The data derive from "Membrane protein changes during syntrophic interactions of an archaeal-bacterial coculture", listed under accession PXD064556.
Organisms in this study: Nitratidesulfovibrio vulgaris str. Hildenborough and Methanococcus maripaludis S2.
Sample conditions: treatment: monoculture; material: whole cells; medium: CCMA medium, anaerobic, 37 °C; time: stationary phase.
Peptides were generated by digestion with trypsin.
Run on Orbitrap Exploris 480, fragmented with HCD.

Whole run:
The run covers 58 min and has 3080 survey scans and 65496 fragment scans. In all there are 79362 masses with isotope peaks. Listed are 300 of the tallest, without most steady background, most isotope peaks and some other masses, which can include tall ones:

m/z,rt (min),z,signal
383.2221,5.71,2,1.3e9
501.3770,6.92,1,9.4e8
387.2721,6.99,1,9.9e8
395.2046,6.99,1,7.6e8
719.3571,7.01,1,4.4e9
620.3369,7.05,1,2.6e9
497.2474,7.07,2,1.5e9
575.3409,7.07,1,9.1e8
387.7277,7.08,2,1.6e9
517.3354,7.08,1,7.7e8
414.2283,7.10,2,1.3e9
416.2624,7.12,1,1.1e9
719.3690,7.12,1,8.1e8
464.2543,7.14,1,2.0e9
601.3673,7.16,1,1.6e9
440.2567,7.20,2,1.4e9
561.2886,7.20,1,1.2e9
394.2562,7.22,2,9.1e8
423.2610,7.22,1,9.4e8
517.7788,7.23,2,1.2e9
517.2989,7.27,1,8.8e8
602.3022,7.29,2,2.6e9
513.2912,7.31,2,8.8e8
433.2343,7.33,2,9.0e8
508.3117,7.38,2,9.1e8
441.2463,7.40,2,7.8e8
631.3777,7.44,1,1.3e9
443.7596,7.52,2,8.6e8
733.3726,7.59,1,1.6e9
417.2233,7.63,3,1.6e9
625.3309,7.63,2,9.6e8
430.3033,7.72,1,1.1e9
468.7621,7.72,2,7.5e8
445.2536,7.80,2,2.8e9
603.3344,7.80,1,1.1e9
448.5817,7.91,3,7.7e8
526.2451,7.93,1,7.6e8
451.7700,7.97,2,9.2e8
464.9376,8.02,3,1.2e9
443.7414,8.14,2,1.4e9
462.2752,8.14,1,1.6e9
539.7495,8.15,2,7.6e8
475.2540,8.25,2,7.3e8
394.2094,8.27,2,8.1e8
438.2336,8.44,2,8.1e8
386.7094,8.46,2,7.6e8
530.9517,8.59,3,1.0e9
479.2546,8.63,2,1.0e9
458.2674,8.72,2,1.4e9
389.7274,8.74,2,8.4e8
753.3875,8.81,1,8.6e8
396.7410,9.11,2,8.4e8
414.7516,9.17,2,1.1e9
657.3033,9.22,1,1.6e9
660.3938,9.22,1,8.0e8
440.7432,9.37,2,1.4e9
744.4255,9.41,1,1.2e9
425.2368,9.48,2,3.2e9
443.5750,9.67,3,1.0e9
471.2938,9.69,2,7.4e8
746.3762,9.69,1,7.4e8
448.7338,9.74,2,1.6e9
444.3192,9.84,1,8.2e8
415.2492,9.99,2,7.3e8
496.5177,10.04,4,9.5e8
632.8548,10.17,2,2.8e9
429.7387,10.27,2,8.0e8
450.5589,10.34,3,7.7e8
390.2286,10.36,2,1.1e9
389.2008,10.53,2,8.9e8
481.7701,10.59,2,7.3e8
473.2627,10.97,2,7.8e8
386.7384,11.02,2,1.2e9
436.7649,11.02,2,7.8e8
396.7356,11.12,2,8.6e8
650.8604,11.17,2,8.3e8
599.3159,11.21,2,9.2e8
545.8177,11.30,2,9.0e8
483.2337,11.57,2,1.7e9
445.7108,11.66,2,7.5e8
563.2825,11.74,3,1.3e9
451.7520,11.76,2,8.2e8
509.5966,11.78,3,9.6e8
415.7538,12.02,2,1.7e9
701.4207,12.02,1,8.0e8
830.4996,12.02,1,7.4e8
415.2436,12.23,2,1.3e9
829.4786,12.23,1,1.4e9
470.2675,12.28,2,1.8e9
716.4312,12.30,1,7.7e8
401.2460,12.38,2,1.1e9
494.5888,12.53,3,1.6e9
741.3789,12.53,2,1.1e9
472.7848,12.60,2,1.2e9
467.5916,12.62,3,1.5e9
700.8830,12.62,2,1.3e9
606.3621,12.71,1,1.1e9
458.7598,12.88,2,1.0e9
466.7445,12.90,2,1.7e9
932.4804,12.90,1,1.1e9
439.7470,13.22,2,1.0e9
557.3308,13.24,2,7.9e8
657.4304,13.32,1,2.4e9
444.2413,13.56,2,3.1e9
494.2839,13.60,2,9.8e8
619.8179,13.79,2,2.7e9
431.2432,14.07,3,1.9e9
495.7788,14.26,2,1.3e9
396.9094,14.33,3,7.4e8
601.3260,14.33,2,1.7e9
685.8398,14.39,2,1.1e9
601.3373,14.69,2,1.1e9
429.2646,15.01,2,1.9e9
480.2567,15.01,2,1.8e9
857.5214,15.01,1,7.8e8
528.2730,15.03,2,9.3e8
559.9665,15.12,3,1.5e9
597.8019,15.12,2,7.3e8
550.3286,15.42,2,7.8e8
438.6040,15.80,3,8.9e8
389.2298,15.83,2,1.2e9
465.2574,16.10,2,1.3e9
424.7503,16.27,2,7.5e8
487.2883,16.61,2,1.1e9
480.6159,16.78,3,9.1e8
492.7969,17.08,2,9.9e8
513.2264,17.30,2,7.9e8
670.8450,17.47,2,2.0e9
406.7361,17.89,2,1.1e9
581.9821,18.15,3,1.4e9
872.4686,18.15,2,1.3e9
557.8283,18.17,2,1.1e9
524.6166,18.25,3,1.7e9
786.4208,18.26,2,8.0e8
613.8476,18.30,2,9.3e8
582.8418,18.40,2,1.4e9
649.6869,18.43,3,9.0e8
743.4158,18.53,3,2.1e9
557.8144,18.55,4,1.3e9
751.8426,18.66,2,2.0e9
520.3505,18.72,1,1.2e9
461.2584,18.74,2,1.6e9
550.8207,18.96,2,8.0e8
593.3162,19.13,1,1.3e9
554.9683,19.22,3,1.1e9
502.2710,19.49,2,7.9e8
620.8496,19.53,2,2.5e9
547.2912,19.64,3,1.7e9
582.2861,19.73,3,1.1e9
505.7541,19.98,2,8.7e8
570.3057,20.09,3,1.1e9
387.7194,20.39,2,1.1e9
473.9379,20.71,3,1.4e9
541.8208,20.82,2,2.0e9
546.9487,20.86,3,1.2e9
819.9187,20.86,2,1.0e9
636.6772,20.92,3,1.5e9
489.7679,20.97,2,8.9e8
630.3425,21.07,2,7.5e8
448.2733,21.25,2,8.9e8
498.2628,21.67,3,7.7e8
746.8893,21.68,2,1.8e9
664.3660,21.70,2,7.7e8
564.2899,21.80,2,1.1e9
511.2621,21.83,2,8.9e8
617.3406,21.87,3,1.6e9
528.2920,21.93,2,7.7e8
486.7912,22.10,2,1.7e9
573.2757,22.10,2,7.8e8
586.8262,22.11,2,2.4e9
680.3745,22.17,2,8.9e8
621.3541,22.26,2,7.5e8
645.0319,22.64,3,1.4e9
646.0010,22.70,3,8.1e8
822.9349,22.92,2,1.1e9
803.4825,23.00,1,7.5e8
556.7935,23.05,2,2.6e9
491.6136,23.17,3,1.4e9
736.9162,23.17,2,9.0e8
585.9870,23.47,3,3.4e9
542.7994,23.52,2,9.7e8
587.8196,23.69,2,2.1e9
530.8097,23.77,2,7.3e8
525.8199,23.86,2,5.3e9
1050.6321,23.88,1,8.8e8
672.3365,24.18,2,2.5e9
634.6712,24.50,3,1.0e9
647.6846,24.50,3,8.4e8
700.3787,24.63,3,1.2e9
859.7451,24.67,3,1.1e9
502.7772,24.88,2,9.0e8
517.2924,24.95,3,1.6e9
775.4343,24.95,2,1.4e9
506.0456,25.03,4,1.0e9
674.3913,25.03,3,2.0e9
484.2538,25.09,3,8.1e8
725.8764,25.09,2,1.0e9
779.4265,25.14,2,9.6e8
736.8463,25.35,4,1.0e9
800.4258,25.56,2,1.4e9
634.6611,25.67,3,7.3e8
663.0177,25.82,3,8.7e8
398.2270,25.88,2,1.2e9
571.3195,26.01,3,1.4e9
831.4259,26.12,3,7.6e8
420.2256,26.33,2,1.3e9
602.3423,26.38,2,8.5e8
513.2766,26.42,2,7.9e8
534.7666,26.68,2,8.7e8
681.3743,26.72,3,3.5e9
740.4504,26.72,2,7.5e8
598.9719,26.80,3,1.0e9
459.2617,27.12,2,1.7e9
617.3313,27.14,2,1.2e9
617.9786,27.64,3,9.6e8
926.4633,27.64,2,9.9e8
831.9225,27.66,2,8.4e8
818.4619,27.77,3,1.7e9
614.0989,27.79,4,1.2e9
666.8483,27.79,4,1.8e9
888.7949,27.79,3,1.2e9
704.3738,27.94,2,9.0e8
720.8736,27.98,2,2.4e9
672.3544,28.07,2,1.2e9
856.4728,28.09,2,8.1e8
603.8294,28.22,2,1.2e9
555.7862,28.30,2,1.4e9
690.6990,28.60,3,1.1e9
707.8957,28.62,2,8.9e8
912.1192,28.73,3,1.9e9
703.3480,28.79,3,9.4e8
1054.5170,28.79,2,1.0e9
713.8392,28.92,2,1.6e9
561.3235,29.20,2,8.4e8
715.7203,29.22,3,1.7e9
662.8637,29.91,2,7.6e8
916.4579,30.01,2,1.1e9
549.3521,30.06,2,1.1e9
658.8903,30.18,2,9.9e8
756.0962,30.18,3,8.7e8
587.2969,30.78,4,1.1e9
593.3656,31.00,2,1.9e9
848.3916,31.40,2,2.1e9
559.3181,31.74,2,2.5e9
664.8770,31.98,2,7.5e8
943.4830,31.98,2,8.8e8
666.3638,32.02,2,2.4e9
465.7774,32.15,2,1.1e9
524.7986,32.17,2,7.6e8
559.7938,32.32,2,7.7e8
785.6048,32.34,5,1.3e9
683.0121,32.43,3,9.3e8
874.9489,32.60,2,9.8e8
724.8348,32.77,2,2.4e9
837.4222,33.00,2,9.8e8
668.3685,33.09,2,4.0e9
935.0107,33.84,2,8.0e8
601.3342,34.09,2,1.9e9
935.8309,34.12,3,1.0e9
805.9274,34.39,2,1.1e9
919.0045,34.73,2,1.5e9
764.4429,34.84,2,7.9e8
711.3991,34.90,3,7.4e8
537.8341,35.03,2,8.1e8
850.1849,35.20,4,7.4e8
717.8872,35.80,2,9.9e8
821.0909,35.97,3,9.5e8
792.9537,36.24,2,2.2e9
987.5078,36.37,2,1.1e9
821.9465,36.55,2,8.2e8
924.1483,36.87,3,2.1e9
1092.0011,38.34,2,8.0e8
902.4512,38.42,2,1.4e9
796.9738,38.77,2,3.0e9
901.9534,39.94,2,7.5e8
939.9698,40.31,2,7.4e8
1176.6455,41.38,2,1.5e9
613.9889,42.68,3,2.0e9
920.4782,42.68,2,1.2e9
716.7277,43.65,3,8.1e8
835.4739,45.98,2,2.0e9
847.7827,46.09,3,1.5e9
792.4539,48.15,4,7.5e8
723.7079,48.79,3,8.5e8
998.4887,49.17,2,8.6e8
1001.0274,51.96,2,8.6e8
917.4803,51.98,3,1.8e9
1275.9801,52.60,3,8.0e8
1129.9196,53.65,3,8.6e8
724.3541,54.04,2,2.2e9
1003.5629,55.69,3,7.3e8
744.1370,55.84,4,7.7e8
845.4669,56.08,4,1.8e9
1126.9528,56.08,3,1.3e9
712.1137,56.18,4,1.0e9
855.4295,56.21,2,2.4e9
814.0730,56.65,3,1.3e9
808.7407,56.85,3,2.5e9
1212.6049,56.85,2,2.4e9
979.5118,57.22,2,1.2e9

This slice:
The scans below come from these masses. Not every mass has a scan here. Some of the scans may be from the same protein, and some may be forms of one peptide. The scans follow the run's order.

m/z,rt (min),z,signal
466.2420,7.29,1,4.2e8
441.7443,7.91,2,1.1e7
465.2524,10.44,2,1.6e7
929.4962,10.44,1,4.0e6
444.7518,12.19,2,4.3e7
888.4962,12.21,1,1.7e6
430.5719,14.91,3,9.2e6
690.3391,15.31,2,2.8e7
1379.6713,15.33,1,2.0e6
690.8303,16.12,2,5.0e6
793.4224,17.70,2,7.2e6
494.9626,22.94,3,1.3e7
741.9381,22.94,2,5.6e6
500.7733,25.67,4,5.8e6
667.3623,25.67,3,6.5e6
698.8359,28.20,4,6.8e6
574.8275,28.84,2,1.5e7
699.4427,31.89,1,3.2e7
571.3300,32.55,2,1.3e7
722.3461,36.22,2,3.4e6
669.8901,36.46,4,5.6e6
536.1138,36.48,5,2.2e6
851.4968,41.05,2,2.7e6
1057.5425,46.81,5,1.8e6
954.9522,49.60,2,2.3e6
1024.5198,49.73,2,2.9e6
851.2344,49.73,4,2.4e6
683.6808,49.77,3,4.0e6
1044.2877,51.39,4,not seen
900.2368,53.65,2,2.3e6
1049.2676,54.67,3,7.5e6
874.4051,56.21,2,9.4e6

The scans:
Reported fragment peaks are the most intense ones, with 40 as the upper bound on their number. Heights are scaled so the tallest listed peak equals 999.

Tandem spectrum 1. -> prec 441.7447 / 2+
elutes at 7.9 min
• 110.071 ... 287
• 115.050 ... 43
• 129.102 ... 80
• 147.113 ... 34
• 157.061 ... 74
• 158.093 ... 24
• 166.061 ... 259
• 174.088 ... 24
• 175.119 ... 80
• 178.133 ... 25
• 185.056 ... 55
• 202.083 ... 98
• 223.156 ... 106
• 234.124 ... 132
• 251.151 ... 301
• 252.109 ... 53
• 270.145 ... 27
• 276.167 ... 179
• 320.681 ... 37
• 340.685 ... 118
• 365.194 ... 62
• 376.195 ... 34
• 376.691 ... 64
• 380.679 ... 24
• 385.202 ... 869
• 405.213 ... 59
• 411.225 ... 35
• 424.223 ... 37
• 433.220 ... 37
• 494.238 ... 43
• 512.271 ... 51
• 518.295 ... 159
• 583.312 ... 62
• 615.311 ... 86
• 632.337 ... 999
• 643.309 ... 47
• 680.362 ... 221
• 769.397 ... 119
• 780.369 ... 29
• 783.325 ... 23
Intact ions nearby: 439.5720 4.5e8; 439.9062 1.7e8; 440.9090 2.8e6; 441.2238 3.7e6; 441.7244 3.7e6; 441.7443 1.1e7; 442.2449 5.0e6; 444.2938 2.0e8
Proposed peptide: IHNLETR - confident, 99%
Fragment annotation: y5 632.337, y6++ 385.202, b2 251.151, H immonium 110.071, y2 276.167, y4 518.295, y6 769.397, a2 223.156, y5-NH3 615.311, y1 175.119, y6-NH3++ 376.691, b3 365.194, y3 405.213, int. HN 252.109, int. HNLE 494.238, y6-H2O++ 376.195, y1-NH3 158.093
Probably mixed in: SNPATYTK (2+), giving y1 147.113, b2 202.083, y3 411.225, y4 512.271, y5 583.312, y6 680.362

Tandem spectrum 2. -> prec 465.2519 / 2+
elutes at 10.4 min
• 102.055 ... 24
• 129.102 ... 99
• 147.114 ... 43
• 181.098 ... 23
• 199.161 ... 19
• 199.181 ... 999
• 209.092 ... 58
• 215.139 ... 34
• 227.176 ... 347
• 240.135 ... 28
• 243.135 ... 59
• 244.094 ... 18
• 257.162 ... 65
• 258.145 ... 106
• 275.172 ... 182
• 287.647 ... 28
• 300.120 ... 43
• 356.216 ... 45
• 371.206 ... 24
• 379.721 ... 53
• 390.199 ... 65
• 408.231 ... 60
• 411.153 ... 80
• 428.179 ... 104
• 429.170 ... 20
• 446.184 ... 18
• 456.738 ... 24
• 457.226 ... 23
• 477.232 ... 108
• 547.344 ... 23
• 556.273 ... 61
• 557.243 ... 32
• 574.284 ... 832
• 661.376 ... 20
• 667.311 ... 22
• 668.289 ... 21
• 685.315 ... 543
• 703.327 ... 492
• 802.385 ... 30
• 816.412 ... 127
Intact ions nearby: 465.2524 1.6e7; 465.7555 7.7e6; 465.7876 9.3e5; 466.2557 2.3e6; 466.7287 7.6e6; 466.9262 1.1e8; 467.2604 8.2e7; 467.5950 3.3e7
Proposed peptide: LIEPSDQK - confident, 99%
Fragment annotation: a2 199.181, y5 574.284, y6-H2O 685.315, y6 703.327, b2 227.176, y2 275.172, y7 816.412, y4 477.232, y2-NH3 258.145, int. PSDQ 428.179, y1-H2O 129.102, y3 390.199, y2-H2O 257.162, y5-H2O 556.273, int. IE 243.135, b3 356.216, y1 147.114, int. PSD 300.120, int. IE-CO 215.139, y5++ 287.647, p-NH3++ 456.738, E immonium 102.055, int. DQ 244.094

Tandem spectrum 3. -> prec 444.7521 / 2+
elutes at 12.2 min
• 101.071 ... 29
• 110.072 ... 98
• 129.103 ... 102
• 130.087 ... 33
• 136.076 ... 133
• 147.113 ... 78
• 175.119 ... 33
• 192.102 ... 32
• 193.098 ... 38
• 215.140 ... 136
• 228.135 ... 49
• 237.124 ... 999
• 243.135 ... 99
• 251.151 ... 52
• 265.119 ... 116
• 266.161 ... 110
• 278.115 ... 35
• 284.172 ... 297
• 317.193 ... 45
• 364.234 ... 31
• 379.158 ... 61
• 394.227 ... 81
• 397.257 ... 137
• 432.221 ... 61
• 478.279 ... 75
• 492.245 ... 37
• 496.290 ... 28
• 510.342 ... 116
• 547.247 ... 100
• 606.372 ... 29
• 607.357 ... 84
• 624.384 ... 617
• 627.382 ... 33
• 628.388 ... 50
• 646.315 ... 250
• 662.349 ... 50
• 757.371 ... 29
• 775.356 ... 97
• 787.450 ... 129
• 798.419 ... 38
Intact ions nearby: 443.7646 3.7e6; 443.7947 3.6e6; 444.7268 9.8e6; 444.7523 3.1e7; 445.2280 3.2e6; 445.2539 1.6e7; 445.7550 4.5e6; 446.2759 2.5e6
Proposed peptide: TYNIIHK - confident, 99%
Fragment annotation: a2 237.124, y5 624.384, y2 284.172, y3 397.257, Y immonium 136.076, y6 787.450, b2 265.119, y4 510.342, y2-H2O 266.161, y1-H2O 129.103, H immonium 110.072, y5-NH3 607.357, y6++ 394.227, y1 147.113, int. NIIH 478.279, b3 379.158, int. IH 251.151, int. NI 228.135, b4 492.245, int. YN 278.115, y1-NH3 130.087, int. IIH 364.234
Probably mixed in: LEVDDAAR (2+), giving y1 175.119, b2 243.135, y3 317.193, y4 432.221, y5 547.247, y6 646.315, y7 775.356

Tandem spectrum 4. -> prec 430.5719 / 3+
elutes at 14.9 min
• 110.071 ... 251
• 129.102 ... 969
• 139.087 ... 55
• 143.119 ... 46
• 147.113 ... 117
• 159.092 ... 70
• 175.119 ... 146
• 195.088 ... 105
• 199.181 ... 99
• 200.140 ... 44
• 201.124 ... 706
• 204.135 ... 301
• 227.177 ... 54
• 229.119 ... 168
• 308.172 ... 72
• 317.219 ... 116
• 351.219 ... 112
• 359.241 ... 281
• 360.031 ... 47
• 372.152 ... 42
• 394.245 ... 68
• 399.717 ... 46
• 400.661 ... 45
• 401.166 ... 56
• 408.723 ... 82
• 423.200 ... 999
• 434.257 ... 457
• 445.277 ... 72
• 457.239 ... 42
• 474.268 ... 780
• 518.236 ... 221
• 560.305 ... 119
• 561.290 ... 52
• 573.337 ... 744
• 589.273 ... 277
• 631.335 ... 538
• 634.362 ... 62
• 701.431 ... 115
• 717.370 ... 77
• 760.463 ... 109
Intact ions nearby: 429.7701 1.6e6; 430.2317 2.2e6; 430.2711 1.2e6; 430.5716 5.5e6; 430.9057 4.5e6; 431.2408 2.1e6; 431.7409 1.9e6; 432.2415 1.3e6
Proposed peptide: no reliable match

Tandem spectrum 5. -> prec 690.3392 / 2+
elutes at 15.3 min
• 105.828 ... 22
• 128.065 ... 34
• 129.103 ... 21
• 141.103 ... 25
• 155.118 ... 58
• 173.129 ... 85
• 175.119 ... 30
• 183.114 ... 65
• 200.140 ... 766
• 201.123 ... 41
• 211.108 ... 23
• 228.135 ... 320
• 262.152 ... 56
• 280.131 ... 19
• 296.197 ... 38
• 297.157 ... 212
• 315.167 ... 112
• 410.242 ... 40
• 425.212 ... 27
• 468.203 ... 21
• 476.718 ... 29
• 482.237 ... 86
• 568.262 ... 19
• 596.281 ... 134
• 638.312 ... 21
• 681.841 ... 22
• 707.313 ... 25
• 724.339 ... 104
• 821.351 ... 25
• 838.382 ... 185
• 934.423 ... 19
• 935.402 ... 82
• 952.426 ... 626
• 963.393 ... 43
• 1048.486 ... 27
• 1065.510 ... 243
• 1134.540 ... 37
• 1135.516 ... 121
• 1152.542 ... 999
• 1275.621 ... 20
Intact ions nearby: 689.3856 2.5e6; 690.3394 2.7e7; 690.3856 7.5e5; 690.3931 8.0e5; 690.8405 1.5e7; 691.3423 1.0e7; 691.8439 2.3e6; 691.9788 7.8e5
Proposed peptide: NISINNQNGYSR - confident, 99%
Fragment annotation: y10 1152.542, a2 200.140, y8 952.426, b2 228.135, y9 1065.510, b3-H2O 297.157, y7 838.382, y5 596.281, y10-NH3 1135.516, b3 315.167, y6 724.339, y4 482.237, int. IS-CO 173.129, y8-NH3 935.402, int. IS-H2O 183.114, y2 262.152, int. IS 201.123, b4-H2O 410.242, y10-H2O 1134.540, y1 175.119, y8++ 476.718, y9-NH3 1048.486, y3 425.212, y6-NH3 707.313, y7-NH3 821.351, b2-NH3 211.108, y8-NH3++ 468.203, y8-H2O 934.423, y10-NH3++ 568.262

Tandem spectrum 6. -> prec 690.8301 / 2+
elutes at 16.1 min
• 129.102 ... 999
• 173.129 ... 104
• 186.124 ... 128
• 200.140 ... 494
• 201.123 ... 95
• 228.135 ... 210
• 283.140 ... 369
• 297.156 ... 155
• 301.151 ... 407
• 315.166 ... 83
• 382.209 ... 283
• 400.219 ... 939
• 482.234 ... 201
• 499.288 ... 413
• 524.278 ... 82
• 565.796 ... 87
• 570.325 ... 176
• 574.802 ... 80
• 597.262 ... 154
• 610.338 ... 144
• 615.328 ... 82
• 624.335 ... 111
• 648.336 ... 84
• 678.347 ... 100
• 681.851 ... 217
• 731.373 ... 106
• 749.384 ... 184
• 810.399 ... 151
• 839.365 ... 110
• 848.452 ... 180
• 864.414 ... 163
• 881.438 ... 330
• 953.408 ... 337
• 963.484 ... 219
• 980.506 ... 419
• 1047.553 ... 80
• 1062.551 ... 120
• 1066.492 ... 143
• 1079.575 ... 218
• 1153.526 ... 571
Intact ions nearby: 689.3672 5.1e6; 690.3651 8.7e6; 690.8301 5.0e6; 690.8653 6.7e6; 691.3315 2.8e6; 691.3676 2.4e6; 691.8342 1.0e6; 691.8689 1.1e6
Compared with scan 5, this peptide measures about 0.98 Da heavier. Recurring here: scan 5's b2, b3 and y4. Moved by the same mass: that scan's y5 to 597.262, y7 to 839.365, y8 to 953.408, y9 to 1066.492, y10 to 1153.526.
Proposed peptide: NISINNQN[+0.9840]GYSR - confident, 98%
Fragment annotation: y10 1153.526, a2 200.140, y8 953.408, b2 228.135, y4 482.234, b3-H2O 297.156, y5 597.262, y9 1066.492, y7 839.365, b3 315.166, b5-H2O 524.278

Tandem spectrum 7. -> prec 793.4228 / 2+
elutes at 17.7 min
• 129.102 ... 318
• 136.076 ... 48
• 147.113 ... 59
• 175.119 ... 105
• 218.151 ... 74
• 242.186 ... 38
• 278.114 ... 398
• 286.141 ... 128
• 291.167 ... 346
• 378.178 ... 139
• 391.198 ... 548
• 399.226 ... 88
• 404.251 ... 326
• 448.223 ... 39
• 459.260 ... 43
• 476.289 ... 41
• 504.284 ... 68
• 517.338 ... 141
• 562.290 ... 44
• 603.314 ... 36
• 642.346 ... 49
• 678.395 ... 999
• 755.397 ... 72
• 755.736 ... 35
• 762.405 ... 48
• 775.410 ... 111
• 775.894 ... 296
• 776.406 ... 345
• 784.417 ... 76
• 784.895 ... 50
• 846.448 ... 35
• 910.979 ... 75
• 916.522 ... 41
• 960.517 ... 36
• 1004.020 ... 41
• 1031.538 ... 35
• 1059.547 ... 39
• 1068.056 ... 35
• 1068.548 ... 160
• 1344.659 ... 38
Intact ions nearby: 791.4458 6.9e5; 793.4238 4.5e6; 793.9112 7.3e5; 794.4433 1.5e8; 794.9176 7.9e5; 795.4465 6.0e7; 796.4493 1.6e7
Proposed peptide: unknown

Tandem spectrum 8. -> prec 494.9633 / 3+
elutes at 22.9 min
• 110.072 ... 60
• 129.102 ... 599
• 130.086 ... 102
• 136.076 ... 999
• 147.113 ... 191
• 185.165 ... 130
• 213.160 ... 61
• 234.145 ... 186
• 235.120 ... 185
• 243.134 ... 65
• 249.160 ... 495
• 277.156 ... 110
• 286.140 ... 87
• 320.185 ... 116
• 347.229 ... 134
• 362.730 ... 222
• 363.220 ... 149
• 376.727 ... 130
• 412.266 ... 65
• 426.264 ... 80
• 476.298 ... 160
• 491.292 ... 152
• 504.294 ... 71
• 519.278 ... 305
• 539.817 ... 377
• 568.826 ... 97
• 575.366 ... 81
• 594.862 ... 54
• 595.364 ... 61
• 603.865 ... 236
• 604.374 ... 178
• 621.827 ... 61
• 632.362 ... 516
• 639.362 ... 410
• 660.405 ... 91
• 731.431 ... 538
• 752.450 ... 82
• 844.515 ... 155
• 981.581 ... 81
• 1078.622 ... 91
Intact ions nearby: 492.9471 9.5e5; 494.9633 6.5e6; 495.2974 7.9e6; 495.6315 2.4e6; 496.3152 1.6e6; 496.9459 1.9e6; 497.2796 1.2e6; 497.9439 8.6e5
Proposed peptide: YLKPHIVIGDLSK - confident, 99%
Fragment annotation: Y immonium 136.076, y1-H2O 129.102, y7 731.431, y6 632.362, a2 249.160, b5 639.362, y10++ 539.817, y5 519.278, y11++ 603.865, y1 147.113, y2 234.145, int. PH 235.120, int. LKPH 476.298, y8 844.515, y9++ 491.292, y3 347.229, int. IV-CO 185.165, b6++ 376.727, b5++ 320.185, b2 277.156, y1-NH3 130.086, b10++ 568.826, y12++ 660.405, y10 1078.622, int. IGD 286.140, b6 752.450, y9 981.581, b7++ 426.264, int. IV 213.160, y11-H2O++ isotope 595.364, H immonium 110.072, y11-H2O++ 594.862

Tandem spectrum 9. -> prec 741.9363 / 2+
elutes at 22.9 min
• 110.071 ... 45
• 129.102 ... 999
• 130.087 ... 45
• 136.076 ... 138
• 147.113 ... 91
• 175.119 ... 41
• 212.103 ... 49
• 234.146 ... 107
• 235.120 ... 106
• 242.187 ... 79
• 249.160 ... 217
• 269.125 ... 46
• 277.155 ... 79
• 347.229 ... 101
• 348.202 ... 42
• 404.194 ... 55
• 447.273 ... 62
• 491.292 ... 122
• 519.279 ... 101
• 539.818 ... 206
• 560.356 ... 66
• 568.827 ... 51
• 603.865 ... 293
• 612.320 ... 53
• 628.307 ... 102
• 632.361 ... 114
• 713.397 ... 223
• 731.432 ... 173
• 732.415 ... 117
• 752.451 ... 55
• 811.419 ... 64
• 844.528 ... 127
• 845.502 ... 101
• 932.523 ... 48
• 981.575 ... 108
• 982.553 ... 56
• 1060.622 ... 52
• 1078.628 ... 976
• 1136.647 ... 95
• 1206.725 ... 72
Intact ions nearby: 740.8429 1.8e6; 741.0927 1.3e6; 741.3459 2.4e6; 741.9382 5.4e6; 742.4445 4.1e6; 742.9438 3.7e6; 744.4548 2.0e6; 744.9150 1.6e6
Same neutral mass as scan 8, at another charge and at about the same time. Shared peaks include that scan's y5, y6, y7, y9, y9++, y10, y10++ and y11++.
Proposed peptide: YLKPHIVIGDLSK - confident, 99%
Fragment annotation: y1-H2O 129.102, y10 1078.628, y11++ 603.865, a2 249.160, y10++ 539.818, y7 731.432, Y immonium 136.076, y9++ 491.292, y6 632.361, y9 981.575, y2 234.146, int. PH 235.120, y3 347.229, y5 519.279, b10 1136.647, y1 147.113, int. LK 242.187, b2 277.155, y11 1206.725, int. PHIVI 560.356, int. PHIV 447.273, b6 752.451, y10-H2O 1060.622, b10++ 568.827, H immonium 110.071, y1-NH3 130.087, int. PHI 348.202

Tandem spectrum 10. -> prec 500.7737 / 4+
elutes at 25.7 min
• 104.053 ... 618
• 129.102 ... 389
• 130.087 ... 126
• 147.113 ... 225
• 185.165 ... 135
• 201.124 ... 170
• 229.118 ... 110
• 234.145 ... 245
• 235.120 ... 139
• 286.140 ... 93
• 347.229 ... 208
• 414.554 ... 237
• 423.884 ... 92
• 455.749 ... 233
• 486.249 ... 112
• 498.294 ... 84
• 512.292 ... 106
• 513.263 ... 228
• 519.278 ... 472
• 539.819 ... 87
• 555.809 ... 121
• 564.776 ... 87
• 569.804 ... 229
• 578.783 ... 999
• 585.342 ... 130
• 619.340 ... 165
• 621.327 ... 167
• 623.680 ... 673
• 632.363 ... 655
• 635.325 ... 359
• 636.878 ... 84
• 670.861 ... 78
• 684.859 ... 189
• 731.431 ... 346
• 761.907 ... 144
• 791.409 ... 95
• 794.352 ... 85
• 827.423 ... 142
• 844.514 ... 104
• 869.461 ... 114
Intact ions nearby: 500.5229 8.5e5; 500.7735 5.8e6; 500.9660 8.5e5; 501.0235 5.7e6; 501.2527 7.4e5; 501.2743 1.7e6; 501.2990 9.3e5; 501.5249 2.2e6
Against scan 8, the neutral mass is about 517.20 Da heavier. Shared peaks include that scan's y1, y2, y3, y5, y6, y7, y8 and y10++. Moved by the same mass, divided by the ion's charge: that scan's b2 to 794.352 (b6 here), b5++ to 578.783 (b9++ here), b6++ to 635.325 (b10++ here), b7++ to 684.859 (b11++ here), b10++ to 827.423 (b14++ here).
Proposed peptide: MDDRYLKPHIVIGDLSK - confident, 99%
Fragment annotation: b9++ 578.783, y16+++ 623.680, y6 632.363, M immonium 104.053, y5 519.278, y1-H2O 129.102, b10++ 635.325, y7 731.431, y2 234.145, y1 147.113, y3 347.229, b11++ 684.859, int. LS 201.124, b14++ 827.423, int. PH 235.120, y15+++ 585.342, y1-NH3 130.087, int. DL 229.118, y8 844.514, int. IGD 286.140, b10+++ 423.884, y10++ 539.819, b6 794.352

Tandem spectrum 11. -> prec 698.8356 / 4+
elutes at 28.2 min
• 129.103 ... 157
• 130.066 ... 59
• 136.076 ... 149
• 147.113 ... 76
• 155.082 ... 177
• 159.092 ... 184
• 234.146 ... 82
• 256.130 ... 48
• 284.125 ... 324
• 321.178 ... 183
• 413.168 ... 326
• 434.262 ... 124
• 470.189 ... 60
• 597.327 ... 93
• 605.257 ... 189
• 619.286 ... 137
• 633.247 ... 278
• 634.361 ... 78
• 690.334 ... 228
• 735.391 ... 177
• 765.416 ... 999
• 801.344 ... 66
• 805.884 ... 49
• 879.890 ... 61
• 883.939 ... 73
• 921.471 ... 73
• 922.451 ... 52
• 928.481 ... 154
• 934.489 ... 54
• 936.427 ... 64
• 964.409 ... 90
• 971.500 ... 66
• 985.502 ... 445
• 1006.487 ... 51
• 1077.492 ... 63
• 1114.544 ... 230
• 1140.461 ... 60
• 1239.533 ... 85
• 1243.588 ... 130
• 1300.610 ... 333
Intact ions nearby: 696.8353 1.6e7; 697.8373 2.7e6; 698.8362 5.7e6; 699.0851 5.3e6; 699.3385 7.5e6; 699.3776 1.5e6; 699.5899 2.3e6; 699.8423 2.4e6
Proposed peptide: RFEGEYGGEDVKFDELWTTEKEK - fairly confident, 90%
Fragment annotation: W immonium 159.092, y6 735.391, y1-H2O 129.103, Y immonium 136.076, b5 619.286, b11 1239.533, y1 147.113, y7 921.471, b16++ 936.427, b15++ 879.890, b10 1140.461

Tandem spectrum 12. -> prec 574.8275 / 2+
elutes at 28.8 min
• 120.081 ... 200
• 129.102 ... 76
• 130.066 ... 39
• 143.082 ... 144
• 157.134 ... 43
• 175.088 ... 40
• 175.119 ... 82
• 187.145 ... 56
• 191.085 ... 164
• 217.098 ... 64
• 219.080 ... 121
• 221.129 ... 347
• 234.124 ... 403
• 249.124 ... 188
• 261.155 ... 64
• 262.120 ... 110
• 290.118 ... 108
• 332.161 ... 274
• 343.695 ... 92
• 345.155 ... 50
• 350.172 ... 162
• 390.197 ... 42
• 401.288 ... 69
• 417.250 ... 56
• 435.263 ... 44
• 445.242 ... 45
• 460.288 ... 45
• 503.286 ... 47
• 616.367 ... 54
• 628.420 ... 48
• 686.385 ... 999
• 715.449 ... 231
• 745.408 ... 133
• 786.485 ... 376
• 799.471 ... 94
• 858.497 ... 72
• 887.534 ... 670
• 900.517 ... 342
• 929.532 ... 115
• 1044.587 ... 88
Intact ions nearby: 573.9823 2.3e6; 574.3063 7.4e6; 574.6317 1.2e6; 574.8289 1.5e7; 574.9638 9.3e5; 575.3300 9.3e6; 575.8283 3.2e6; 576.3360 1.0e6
Proposed peptide: NFTASNIILR - fairly confident, 95%
Fragment annotation: y8 887.534, a2 234.124, y7 786.485, y6 715.449, F immonium 120.081, b2 262.120, y1 175.119, y3 401.288, b3-H2O 345.155, y5 628.420, y8-H2O++ 435.263
Probably mixed in: TFTIPETIAR (2+), giving b2 249.124, b3 350.172, y4 460.288, y6 686.385, y7 799.471, y8 900.517

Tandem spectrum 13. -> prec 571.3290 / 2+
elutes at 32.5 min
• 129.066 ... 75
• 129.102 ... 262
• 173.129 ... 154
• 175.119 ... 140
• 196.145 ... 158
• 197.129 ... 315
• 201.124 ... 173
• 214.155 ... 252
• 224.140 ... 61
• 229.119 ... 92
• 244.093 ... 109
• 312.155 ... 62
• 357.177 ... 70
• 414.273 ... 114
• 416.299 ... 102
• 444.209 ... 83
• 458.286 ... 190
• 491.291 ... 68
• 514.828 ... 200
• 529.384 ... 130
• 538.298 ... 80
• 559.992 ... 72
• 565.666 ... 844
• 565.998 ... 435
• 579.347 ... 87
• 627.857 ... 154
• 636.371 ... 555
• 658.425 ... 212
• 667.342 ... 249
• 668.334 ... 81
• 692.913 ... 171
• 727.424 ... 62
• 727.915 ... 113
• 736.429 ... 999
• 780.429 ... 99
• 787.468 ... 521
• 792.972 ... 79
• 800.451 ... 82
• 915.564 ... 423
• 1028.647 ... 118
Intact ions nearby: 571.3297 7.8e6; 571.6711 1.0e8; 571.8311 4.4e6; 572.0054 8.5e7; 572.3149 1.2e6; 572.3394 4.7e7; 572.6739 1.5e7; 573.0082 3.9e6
Proposed peptide: DLLSADIPIGK - leaning, 80%
Fragment annotation: y1-H2O 129.102, a2 201.124, y4 414.273, b2 229.119, y8 800.451
Probably mixed in: QISLNEIKEELLKR (3+), giving y1 175.119, y3 416.299, y4 529.384, y5 658.425, y6 787.468, y7 915.564, y8 1028.647

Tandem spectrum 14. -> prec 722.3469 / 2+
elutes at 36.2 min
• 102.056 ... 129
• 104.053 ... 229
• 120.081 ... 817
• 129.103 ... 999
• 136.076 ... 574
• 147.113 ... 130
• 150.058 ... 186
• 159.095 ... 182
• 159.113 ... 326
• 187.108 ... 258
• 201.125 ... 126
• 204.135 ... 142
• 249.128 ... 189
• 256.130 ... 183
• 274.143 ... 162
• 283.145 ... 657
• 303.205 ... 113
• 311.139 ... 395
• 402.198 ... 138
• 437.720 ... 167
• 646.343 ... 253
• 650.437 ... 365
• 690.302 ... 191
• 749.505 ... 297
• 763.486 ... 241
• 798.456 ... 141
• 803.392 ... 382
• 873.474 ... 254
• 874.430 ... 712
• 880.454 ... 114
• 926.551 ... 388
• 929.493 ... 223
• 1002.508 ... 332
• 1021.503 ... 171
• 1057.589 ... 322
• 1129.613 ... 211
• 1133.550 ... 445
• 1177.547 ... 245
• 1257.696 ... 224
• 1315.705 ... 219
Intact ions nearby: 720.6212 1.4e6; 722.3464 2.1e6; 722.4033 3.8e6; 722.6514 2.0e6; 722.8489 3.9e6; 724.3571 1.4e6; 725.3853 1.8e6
Proposed peptide: YFMENIDDIVGK - confident, 99%
Fragment annotation: y1-H2O 129.103, F immonium 120.081, a2 283.145, Y immonium 136.076, y10 1133.550, b2 311.139, y9 1002.508, y2-NH3 187.108, y8 873.474, y6 646.343, M immonium 104.053, y2 204.135, y1 147.113, E immonium 102.056, y3 303.205
Probably mixed in: KSVSLMYYLIAR (2+), giving y6 798.456, y7 929.493, y9 1129.613, y11 1315.705

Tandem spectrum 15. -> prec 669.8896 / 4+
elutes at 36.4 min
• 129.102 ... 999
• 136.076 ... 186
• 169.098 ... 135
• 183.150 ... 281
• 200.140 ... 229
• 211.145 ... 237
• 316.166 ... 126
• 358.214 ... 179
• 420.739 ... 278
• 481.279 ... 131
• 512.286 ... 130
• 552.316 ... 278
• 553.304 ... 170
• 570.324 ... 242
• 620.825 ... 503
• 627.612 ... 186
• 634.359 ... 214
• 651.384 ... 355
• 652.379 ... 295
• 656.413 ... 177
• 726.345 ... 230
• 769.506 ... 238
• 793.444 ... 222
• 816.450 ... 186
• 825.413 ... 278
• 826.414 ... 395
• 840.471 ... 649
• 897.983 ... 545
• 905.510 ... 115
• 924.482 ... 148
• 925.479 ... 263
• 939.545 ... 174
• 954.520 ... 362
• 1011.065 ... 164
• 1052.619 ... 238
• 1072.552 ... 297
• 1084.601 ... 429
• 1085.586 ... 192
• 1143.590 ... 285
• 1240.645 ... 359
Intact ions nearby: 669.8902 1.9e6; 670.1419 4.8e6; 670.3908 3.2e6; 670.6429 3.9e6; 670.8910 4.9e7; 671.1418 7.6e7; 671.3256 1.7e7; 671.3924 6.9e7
Proposed peptide: VAKPIFIIYEEAHLIVPQNRPTK - fairly confident, 90%
Fragment annotation: y1-H2O 129.102, y7 840.471, y15++ 897.983, y18++ 1084.601, y16++ 954.520, b11++ 652.379, y7++ 420.739, b7 769.506, y9 1052.619, y20+++ 793.444, y14++ 816.450, Y immonium 136.076, int. PIF 358.214, b6 656.413, y8 939.545, y17++ 1011.065

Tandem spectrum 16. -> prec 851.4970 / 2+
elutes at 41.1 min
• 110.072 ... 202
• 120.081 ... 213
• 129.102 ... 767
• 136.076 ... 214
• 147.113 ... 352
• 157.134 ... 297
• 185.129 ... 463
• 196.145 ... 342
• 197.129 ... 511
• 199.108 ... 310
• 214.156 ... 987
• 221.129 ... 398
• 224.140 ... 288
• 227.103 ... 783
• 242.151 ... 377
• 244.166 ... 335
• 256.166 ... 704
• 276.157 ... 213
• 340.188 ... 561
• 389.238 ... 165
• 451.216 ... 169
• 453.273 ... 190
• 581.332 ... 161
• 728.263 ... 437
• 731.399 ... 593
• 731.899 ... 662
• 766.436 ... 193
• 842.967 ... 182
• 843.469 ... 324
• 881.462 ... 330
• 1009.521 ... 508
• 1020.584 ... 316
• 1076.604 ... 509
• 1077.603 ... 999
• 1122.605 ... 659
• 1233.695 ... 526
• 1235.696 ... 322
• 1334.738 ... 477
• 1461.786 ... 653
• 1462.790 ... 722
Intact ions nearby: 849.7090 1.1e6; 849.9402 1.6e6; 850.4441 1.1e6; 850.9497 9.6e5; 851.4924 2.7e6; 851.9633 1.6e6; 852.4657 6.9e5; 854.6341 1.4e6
Proposed peptide: ALALTGVGPYAISEIVK - fairly confident, 90%
Fragment annotation: y1-H2O 129.102, b3 256.166, y10 1076.604, b2 185.129, y1 147.113, p-NH3++ isotope 843.469, a2 157.134, Y immonium 136.076, p-NH3++ 842.967
Probably mixed in: QLPEILQDYTLIEK (2+), giving b2 242.151, y2 276.157, y3 389.238, b5 581.332, y6 766.436, y7 881.462, y8 1009.521, y9 1122.605, y10 1235.696, y12 1461.786

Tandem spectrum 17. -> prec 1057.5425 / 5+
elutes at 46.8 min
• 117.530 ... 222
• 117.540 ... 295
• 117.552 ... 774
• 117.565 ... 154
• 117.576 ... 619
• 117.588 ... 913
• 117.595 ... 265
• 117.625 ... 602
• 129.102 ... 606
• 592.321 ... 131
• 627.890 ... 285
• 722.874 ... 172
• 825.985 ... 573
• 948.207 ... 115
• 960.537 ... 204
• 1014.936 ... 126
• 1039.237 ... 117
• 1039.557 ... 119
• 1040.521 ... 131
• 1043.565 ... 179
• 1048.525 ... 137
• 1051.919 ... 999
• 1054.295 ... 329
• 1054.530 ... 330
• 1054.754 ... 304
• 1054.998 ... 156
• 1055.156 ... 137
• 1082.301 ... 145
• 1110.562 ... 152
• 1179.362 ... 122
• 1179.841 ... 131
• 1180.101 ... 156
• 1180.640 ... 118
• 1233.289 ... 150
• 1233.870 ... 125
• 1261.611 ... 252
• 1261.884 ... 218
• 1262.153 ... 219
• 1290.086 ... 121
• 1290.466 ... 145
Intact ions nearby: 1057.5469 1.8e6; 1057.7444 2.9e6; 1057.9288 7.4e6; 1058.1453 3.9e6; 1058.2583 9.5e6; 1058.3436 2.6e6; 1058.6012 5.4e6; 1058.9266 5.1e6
Proposed peptide: unknown

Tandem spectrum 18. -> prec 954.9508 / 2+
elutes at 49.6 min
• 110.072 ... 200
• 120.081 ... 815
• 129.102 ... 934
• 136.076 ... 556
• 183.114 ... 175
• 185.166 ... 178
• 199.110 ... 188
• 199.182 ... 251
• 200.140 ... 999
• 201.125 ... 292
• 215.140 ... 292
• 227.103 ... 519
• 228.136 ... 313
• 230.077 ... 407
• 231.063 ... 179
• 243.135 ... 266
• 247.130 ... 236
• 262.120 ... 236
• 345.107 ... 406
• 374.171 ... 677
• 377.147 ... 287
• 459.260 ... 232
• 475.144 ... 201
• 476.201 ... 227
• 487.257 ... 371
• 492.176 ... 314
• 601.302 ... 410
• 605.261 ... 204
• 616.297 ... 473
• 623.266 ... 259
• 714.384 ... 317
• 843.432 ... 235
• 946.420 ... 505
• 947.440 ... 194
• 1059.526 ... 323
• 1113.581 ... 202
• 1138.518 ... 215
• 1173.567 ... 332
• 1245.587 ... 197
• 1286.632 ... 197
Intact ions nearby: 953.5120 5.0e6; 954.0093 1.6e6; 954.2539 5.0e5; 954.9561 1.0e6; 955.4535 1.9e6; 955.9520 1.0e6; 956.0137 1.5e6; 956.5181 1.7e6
Proposed peptide: NIPEFIESNELFNDDL - fairly confident, 90%
Fragment annotation: a2 200.140, F immonium 120.081, int. PEF 374.171, int. PEFIE 616.297, b5 601.302, int. NDD 345.107, int. IPEF 487.257, b6 714.384, int. FNDD 492.176, b2 228.136, int. FND 377.147, y5 623.266, y2 247.130, b7 843.432, y4 476.201, y5-H2O 605.261, b11 1286.632

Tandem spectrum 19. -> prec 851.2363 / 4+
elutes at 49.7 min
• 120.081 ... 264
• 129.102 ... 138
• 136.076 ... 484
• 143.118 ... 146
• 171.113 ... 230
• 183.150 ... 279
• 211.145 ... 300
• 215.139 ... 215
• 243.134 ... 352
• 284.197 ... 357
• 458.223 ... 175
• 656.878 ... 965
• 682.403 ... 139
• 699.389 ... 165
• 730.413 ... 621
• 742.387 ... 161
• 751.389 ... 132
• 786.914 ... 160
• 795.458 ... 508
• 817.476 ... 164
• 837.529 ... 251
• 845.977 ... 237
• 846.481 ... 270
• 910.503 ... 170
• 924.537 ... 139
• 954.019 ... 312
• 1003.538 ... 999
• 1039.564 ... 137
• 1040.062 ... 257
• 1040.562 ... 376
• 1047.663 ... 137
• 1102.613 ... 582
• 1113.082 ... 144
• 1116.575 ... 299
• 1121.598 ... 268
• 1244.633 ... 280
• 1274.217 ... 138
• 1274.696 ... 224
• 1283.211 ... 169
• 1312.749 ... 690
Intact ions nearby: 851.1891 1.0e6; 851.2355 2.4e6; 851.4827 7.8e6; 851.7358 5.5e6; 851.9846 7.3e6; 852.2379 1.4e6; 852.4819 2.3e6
Proposed peptide: AVLLGVNGIPLIYATSETPLNLIDEIHIREK - fairly confident, 90%
Fragment annotation: y13++ 795.458, Y immonium 136.076, y18++ isotope 1040.562, b3 284.197, y16++ 954.019, y14++ isotope 846.481, y19++ 1121.598, y18++ 1040.062, b9 837.529, y14++ 845.977, b2 171.113, y22-NH3++ 1274.696, y15++ 910.503, y22++ 1283.211, a2 143.118, y19-NH3++ 1113.082, y5 682.403, y7 924.537, y1-H2O 129.102, y22-H2O++ 1274.217, y8 1039.564, b11 1047.663

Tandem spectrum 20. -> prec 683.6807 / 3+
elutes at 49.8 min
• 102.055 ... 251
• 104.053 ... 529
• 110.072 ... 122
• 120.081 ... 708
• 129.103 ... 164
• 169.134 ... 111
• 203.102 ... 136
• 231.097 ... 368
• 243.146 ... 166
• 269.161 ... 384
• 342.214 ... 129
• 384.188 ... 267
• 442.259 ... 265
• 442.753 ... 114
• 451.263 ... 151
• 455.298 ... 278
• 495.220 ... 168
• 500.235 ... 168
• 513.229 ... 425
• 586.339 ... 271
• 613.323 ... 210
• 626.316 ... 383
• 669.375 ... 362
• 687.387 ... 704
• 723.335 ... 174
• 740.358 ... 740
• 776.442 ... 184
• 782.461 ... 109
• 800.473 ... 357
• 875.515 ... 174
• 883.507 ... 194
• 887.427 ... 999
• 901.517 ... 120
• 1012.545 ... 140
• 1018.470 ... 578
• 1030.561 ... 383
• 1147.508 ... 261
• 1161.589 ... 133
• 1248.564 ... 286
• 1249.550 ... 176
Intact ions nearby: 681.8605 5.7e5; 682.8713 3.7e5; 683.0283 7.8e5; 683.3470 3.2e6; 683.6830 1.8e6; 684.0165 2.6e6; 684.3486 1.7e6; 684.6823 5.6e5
Proposed peptide: NKVLMTITEMFNLEDHL isolated at M+1 - fairly confident, 85%; or NKVIMTITEMFNLEDHI isolated at M+1 - doubtful, 10%
Mass alone cannot separate the I and L versions.
Fragment annotation for the first candidate: y7 887.427, y6 740.358, F immonium 120.081, b6 687.387, y8 1018.470, M immonium 104.053, y4 513.229, y2 269.161, y5 626.316, b9 1030.561, int. TE 231.097, b6-H2O 669.375, b7 800.473, y10 1248.564, b4 455.298, b5 586.339, y3 384.188, b8-H2O++ 442.259, y9 1147.508, E immonium 102.055, b8-H2O 883.507, y6-NH3 723.335, y4-H2O 495.220, b2 243.146, b8++ 451.263, b9-H2O 1012.545, int. TE-CO 203.102, b3 342.214, H immonium 110.072, b8 901.517, b8-NH3++ 442.753, b7-H2O 782.461

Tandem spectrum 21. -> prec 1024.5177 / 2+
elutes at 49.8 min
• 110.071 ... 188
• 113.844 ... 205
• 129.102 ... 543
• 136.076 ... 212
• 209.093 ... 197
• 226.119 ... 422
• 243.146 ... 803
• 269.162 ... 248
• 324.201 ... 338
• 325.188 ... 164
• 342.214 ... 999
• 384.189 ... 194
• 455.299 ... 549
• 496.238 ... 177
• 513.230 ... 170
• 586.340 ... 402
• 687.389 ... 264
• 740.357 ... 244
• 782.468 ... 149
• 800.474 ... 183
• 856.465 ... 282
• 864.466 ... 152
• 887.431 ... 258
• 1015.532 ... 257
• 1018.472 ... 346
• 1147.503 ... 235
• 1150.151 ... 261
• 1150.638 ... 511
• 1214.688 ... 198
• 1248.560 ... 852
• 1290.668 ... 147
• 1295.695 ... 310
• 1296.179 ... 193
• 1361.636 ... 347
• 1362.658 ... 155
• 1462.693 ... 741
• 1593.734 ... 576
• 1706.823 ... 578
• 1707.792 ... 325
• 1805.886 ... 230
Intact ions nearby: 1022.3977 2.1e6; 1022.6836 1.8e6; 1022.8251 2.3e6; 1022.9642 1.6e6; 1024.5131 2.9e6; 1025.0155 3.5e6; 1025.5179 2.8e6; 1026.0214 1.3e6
Proposed peptide: NKVLMTITEMFNLEDHL - leaning, 65%; or NKVIMTITEMFNLEDHI - doubtful, 30%
Mass alone cannot separate the I and L versions.
Fragment annotation for the first candidate: b3 342.214, y10 1248.560, b2 243.146, y12 1462.693, y14 1706.823, y13 1593.734, b4 455.299, b2-NH3 226.119, b5 586.340, y11 1361.636, y8 1018.472, b3-H2O 324.201, b6 687.389, y7 887.431, y2 269.162, y6 740.357, y9 1147.503, y15 1805.886, y3 384.189, H immonium 110.071, b7 800.474, y4 513.230, b3-NH3 325.188, b7-H2O 782.468, b11-H2O 1290.668

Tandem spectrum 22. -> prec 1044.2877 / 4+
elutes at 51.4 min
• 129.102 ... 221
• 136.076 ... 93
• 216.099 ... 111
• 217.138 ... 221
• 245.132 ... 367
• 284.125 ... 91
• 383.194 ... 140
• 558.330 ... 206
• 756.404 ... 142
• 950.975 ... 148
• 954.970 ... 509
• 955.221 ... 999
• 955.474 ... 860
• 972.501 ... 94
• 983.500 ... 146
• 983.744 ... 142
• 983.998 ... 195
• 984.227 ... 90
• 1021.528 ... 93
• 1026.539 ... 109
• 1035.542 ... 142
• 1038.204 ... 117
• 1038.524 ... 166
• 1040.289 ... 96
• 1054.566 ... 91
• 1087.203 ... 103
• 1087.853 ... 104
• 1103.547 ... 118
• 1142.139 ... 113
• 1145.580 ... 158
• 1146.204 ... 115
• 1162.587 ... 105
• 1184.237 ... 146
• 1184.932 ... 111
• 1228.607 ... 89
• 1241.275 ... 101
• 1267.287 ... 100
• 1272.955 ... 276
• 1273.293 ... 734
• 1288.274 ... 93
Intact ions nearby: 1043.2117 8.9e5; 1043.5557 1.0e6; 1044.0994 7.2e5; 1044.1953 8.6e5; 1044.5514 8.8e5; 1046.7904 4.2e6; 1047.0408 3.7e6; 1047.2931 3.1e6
Proposed peptide: not identified

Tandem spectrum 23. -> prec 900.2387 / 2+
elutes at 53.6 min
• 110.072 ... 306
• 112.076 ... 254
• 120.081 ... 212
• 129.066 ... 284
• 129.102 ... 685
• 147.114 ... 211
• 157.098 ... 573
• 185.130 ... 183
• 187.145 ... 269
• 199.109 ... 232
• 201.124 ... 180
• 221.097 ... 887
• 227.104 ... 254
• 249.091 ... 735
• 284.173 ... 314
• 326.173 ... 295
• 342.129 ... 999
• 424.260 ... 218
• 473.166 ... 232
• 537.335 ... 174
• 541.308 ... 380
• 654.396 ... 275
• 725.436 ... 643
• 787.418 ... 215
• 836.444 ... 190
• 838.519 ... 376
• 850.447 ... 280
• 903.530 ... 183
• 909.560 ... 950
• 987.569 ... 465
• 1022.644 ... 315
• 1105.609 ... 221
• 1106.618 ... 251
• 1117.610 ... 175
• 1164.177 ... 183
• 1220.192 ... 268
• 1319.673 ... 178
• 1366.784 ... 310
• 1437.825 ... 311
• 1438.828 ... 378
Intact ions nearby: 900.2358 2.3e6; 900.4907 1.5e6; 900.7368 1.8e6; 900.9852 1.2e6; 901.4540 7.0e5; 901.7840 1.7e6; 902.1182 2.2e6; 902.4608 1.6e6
Proposed peptide: no peptide assigned

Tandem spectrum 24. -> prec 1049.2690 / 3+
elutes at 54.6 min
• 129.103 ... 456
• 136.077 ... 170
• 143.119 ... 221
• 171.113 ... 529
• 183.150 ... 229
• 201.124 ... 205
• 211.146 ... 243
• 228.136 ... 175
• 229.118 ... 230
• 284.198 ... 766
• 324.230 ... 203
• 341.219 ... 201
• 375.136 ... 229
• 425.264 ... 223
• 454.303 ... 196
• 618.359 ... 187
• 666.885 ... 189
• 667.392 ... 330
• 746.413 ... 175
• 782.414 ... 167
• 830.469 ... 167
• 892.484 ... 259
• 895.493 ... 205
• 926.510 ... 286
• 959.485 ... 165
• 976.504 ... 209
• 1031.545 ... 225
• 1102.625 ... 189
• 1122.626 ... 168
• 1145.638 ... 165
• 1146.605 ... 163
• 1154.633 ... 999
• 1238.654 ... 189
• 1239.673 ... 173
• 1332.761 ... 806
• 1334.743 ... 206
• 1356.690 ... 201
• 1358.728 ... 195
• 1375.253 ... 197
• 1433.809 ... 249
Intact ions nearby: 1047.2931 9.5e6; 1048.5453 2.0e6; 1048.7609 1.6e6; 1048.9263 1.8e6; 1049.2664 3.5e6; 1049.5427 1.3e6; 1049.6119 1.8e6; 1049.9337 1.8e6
Proposed peptide: AVLLGVNGIPLIYATSETPLNLIDEIHIR isolated at M+1 - leaning, 65%; or AVLLGVN[+0.9840]GIPLIYATSETPLNLIDEIHIR - doubtful, 25%
Deamidation and a 13C precursor both add about 1 Da.
Fragment annotation for the first candidate: y20++ 1154.633, y11 1332.761, b3 284.198, b2 171.113, y5 667.392, y12 1433.809, int. IP 211.146, int. ID 229.118, int. IP-CO 183.150, y3 425.264, a2 143.119, y7 895.493, int. ID-CO 201.124, int. IPL 324.230, int. LNL 341.219, b5 454.303, y11++ 666.885, y10++ 618.359, int. LN 228.136, y22++ 1239.673, Y immonium 136.077, y9 1122.626, y6 782.414, y20-H2O++ 1145.638

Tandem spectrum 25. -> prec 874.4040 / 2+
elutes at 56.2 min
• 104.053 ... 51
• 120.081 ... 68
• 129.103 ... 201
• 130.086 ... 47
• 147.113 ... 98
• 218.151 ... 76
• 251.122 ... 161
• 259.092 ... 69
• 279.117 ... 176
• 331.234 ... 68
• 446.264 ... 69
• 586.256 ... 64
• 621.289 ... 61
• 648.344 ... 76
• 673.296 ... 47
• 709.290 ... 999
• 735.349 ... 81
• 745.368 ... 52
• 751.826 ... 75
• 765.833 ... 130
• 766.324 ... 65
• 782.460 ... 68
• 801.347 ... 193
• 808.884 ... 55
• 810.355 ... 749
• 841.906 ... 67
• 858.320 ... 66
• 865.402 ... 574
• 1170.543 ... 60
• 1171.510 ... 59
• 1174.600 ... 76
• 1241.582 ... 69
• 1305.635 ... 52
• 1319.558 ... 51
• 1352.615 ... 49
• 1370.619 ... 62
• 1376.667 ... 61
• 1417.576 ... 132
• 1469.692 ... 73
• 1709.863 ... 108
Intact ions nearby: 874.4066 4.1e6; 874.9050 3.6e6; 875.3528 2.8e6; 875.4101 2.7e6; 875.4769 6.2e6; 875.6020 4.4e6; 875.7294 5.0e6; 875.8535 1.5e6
Proposed peptide: not identified

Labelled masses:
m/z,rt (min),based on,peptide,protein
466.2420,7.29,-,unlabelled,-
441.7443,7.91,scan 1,IHNLETR,Chorismate-pyruvate lyase (Q6LZT0)
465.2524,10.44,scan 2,LIEPSDQK,Uncharacterized protein (Q6LXT3)
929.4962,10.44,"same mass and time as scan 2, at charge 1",LIEPSDQK,Uncharacterized protein (Q6LXT3)
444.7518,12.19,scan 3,TYNIIHK,Chorismate-pyruvate lyase (Q6LZT0)
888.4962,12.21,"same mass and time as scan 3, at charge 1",TYNIIHK,Chorismate-pyruvate lyase (Q6LZT0)
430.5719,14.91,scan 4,unlabelled,-
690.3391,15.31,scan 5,NISINNQNGYSR,Conserved hypothetical archaeal protein (Q6LYS5)
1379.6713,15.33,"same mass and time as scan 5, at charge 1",NISINNQNGYSR,Conserved hypothetical archaeal protein (Q6LYS5)
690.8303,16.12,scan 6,NISINNQN[+0.9840]GYSR,Conserved hypothetical archaeal protein (Q6LYS5)
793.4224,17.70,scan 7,unlabelled,-
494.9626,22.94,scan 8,YLKPHIVIGDLSK,Chorismate-pyruvate lyase (Q6LZT0)
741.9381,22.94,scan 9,YLKPHIVIGDLSK,Chorismate-pyruvate lyase (Q6LZT0)
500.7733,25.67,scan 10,MDDRYLKPHIVIGDLSK,Chorismate-pyruvate lyase (Q6LZT0)
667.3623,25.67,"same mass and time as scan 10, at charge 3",MDDRYLKPHIVIGDLSK,Chorismate-pyruvate lyase (Q6LZT0)
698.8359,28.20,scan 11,RFEGEYGGEDVKFDELWTTEKEK,Uncharacterized protein (Q6LXT3)
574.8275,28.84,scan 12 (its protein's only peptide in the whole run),NFTASNIILR,MMP0709 (rests on one peptide)
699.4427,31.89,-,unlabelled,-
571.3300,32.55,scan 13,DLLSADIPIGK (uncertain),"Chorismate-pyruvate lyase (Q6LZT0), if the peptide is right"
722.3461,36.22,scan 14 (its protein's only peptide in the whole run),YFMENIDDIVGK,Uncharacterized protein (Q6LXW8) (rests on one peptide)
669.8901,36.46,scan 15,VAKPIFIIYEEAHLIVPQNRPTK,Uncharacterized protein (Q6LXT3)
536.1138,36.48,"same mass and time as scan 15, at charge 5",VAKPIFIIYEEAHLIVPQNRPTK,Uncharacterized protein (Q6LXT3)
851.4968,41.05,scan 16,ALALTGVGPYAISEIVK,Conserved hypothetical archaeal protein (Q6LYS5)
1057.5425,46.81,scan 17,unlabelled,-
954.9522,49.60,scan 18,NIPEFIESNELFNDDL,Uncharacterized protein (Q6LXT3)
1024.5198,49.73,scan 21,NKVLMTITEMFNLEDHL (I or L uncertain),Chorismate-pyruvate lyase (Q6LZT0)
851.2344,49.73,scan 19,AVLLGVNGIPLIYATSETPLNLIDEIHIREK,Chorismate-pyruvate lyase (Q6LZT0)
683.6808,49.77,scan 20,NKVLMTITEMFNLEDHL isolated at M+1,Chorismate-pyruvate lyase (Q6LZT0)
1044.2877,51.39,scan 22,unlabelled,-
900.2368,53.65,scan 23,unlabelled,-
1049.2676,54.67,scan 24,AVLLGVNGIPLIYATSETPLNLIDEIHIR isolated at M+1 (uncertain),Chorismate-pyruvate lyase (Q6LZT0)
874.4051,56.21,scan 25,unlabelled,-

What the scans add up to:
- Scans 1, 3, 8, 9, 10, 19, 20, 21 and 24: 7 peptides of Chorismate-pyruvate lyase (MMP0543, Q6LZT0). These scans cover residues 1-17, 64-94, 112-118 and 148-171 of its 171 residues. Scan 13 may belong here too.
- Scans 2, 11, 15 and 18: 4 peptides of Uncharacterized protein (MMP1264, Q6LXT3). These scans cover residues 343-365, 410-417 and 459-497 of its 497 residues.
- Scans 5, 6 and 16: 2 peptides of Conserved hypothetical archaeal protein (MMP0913, Q6LYS5). These scans cover residues 3-19 and 68-79 of its 125 residues.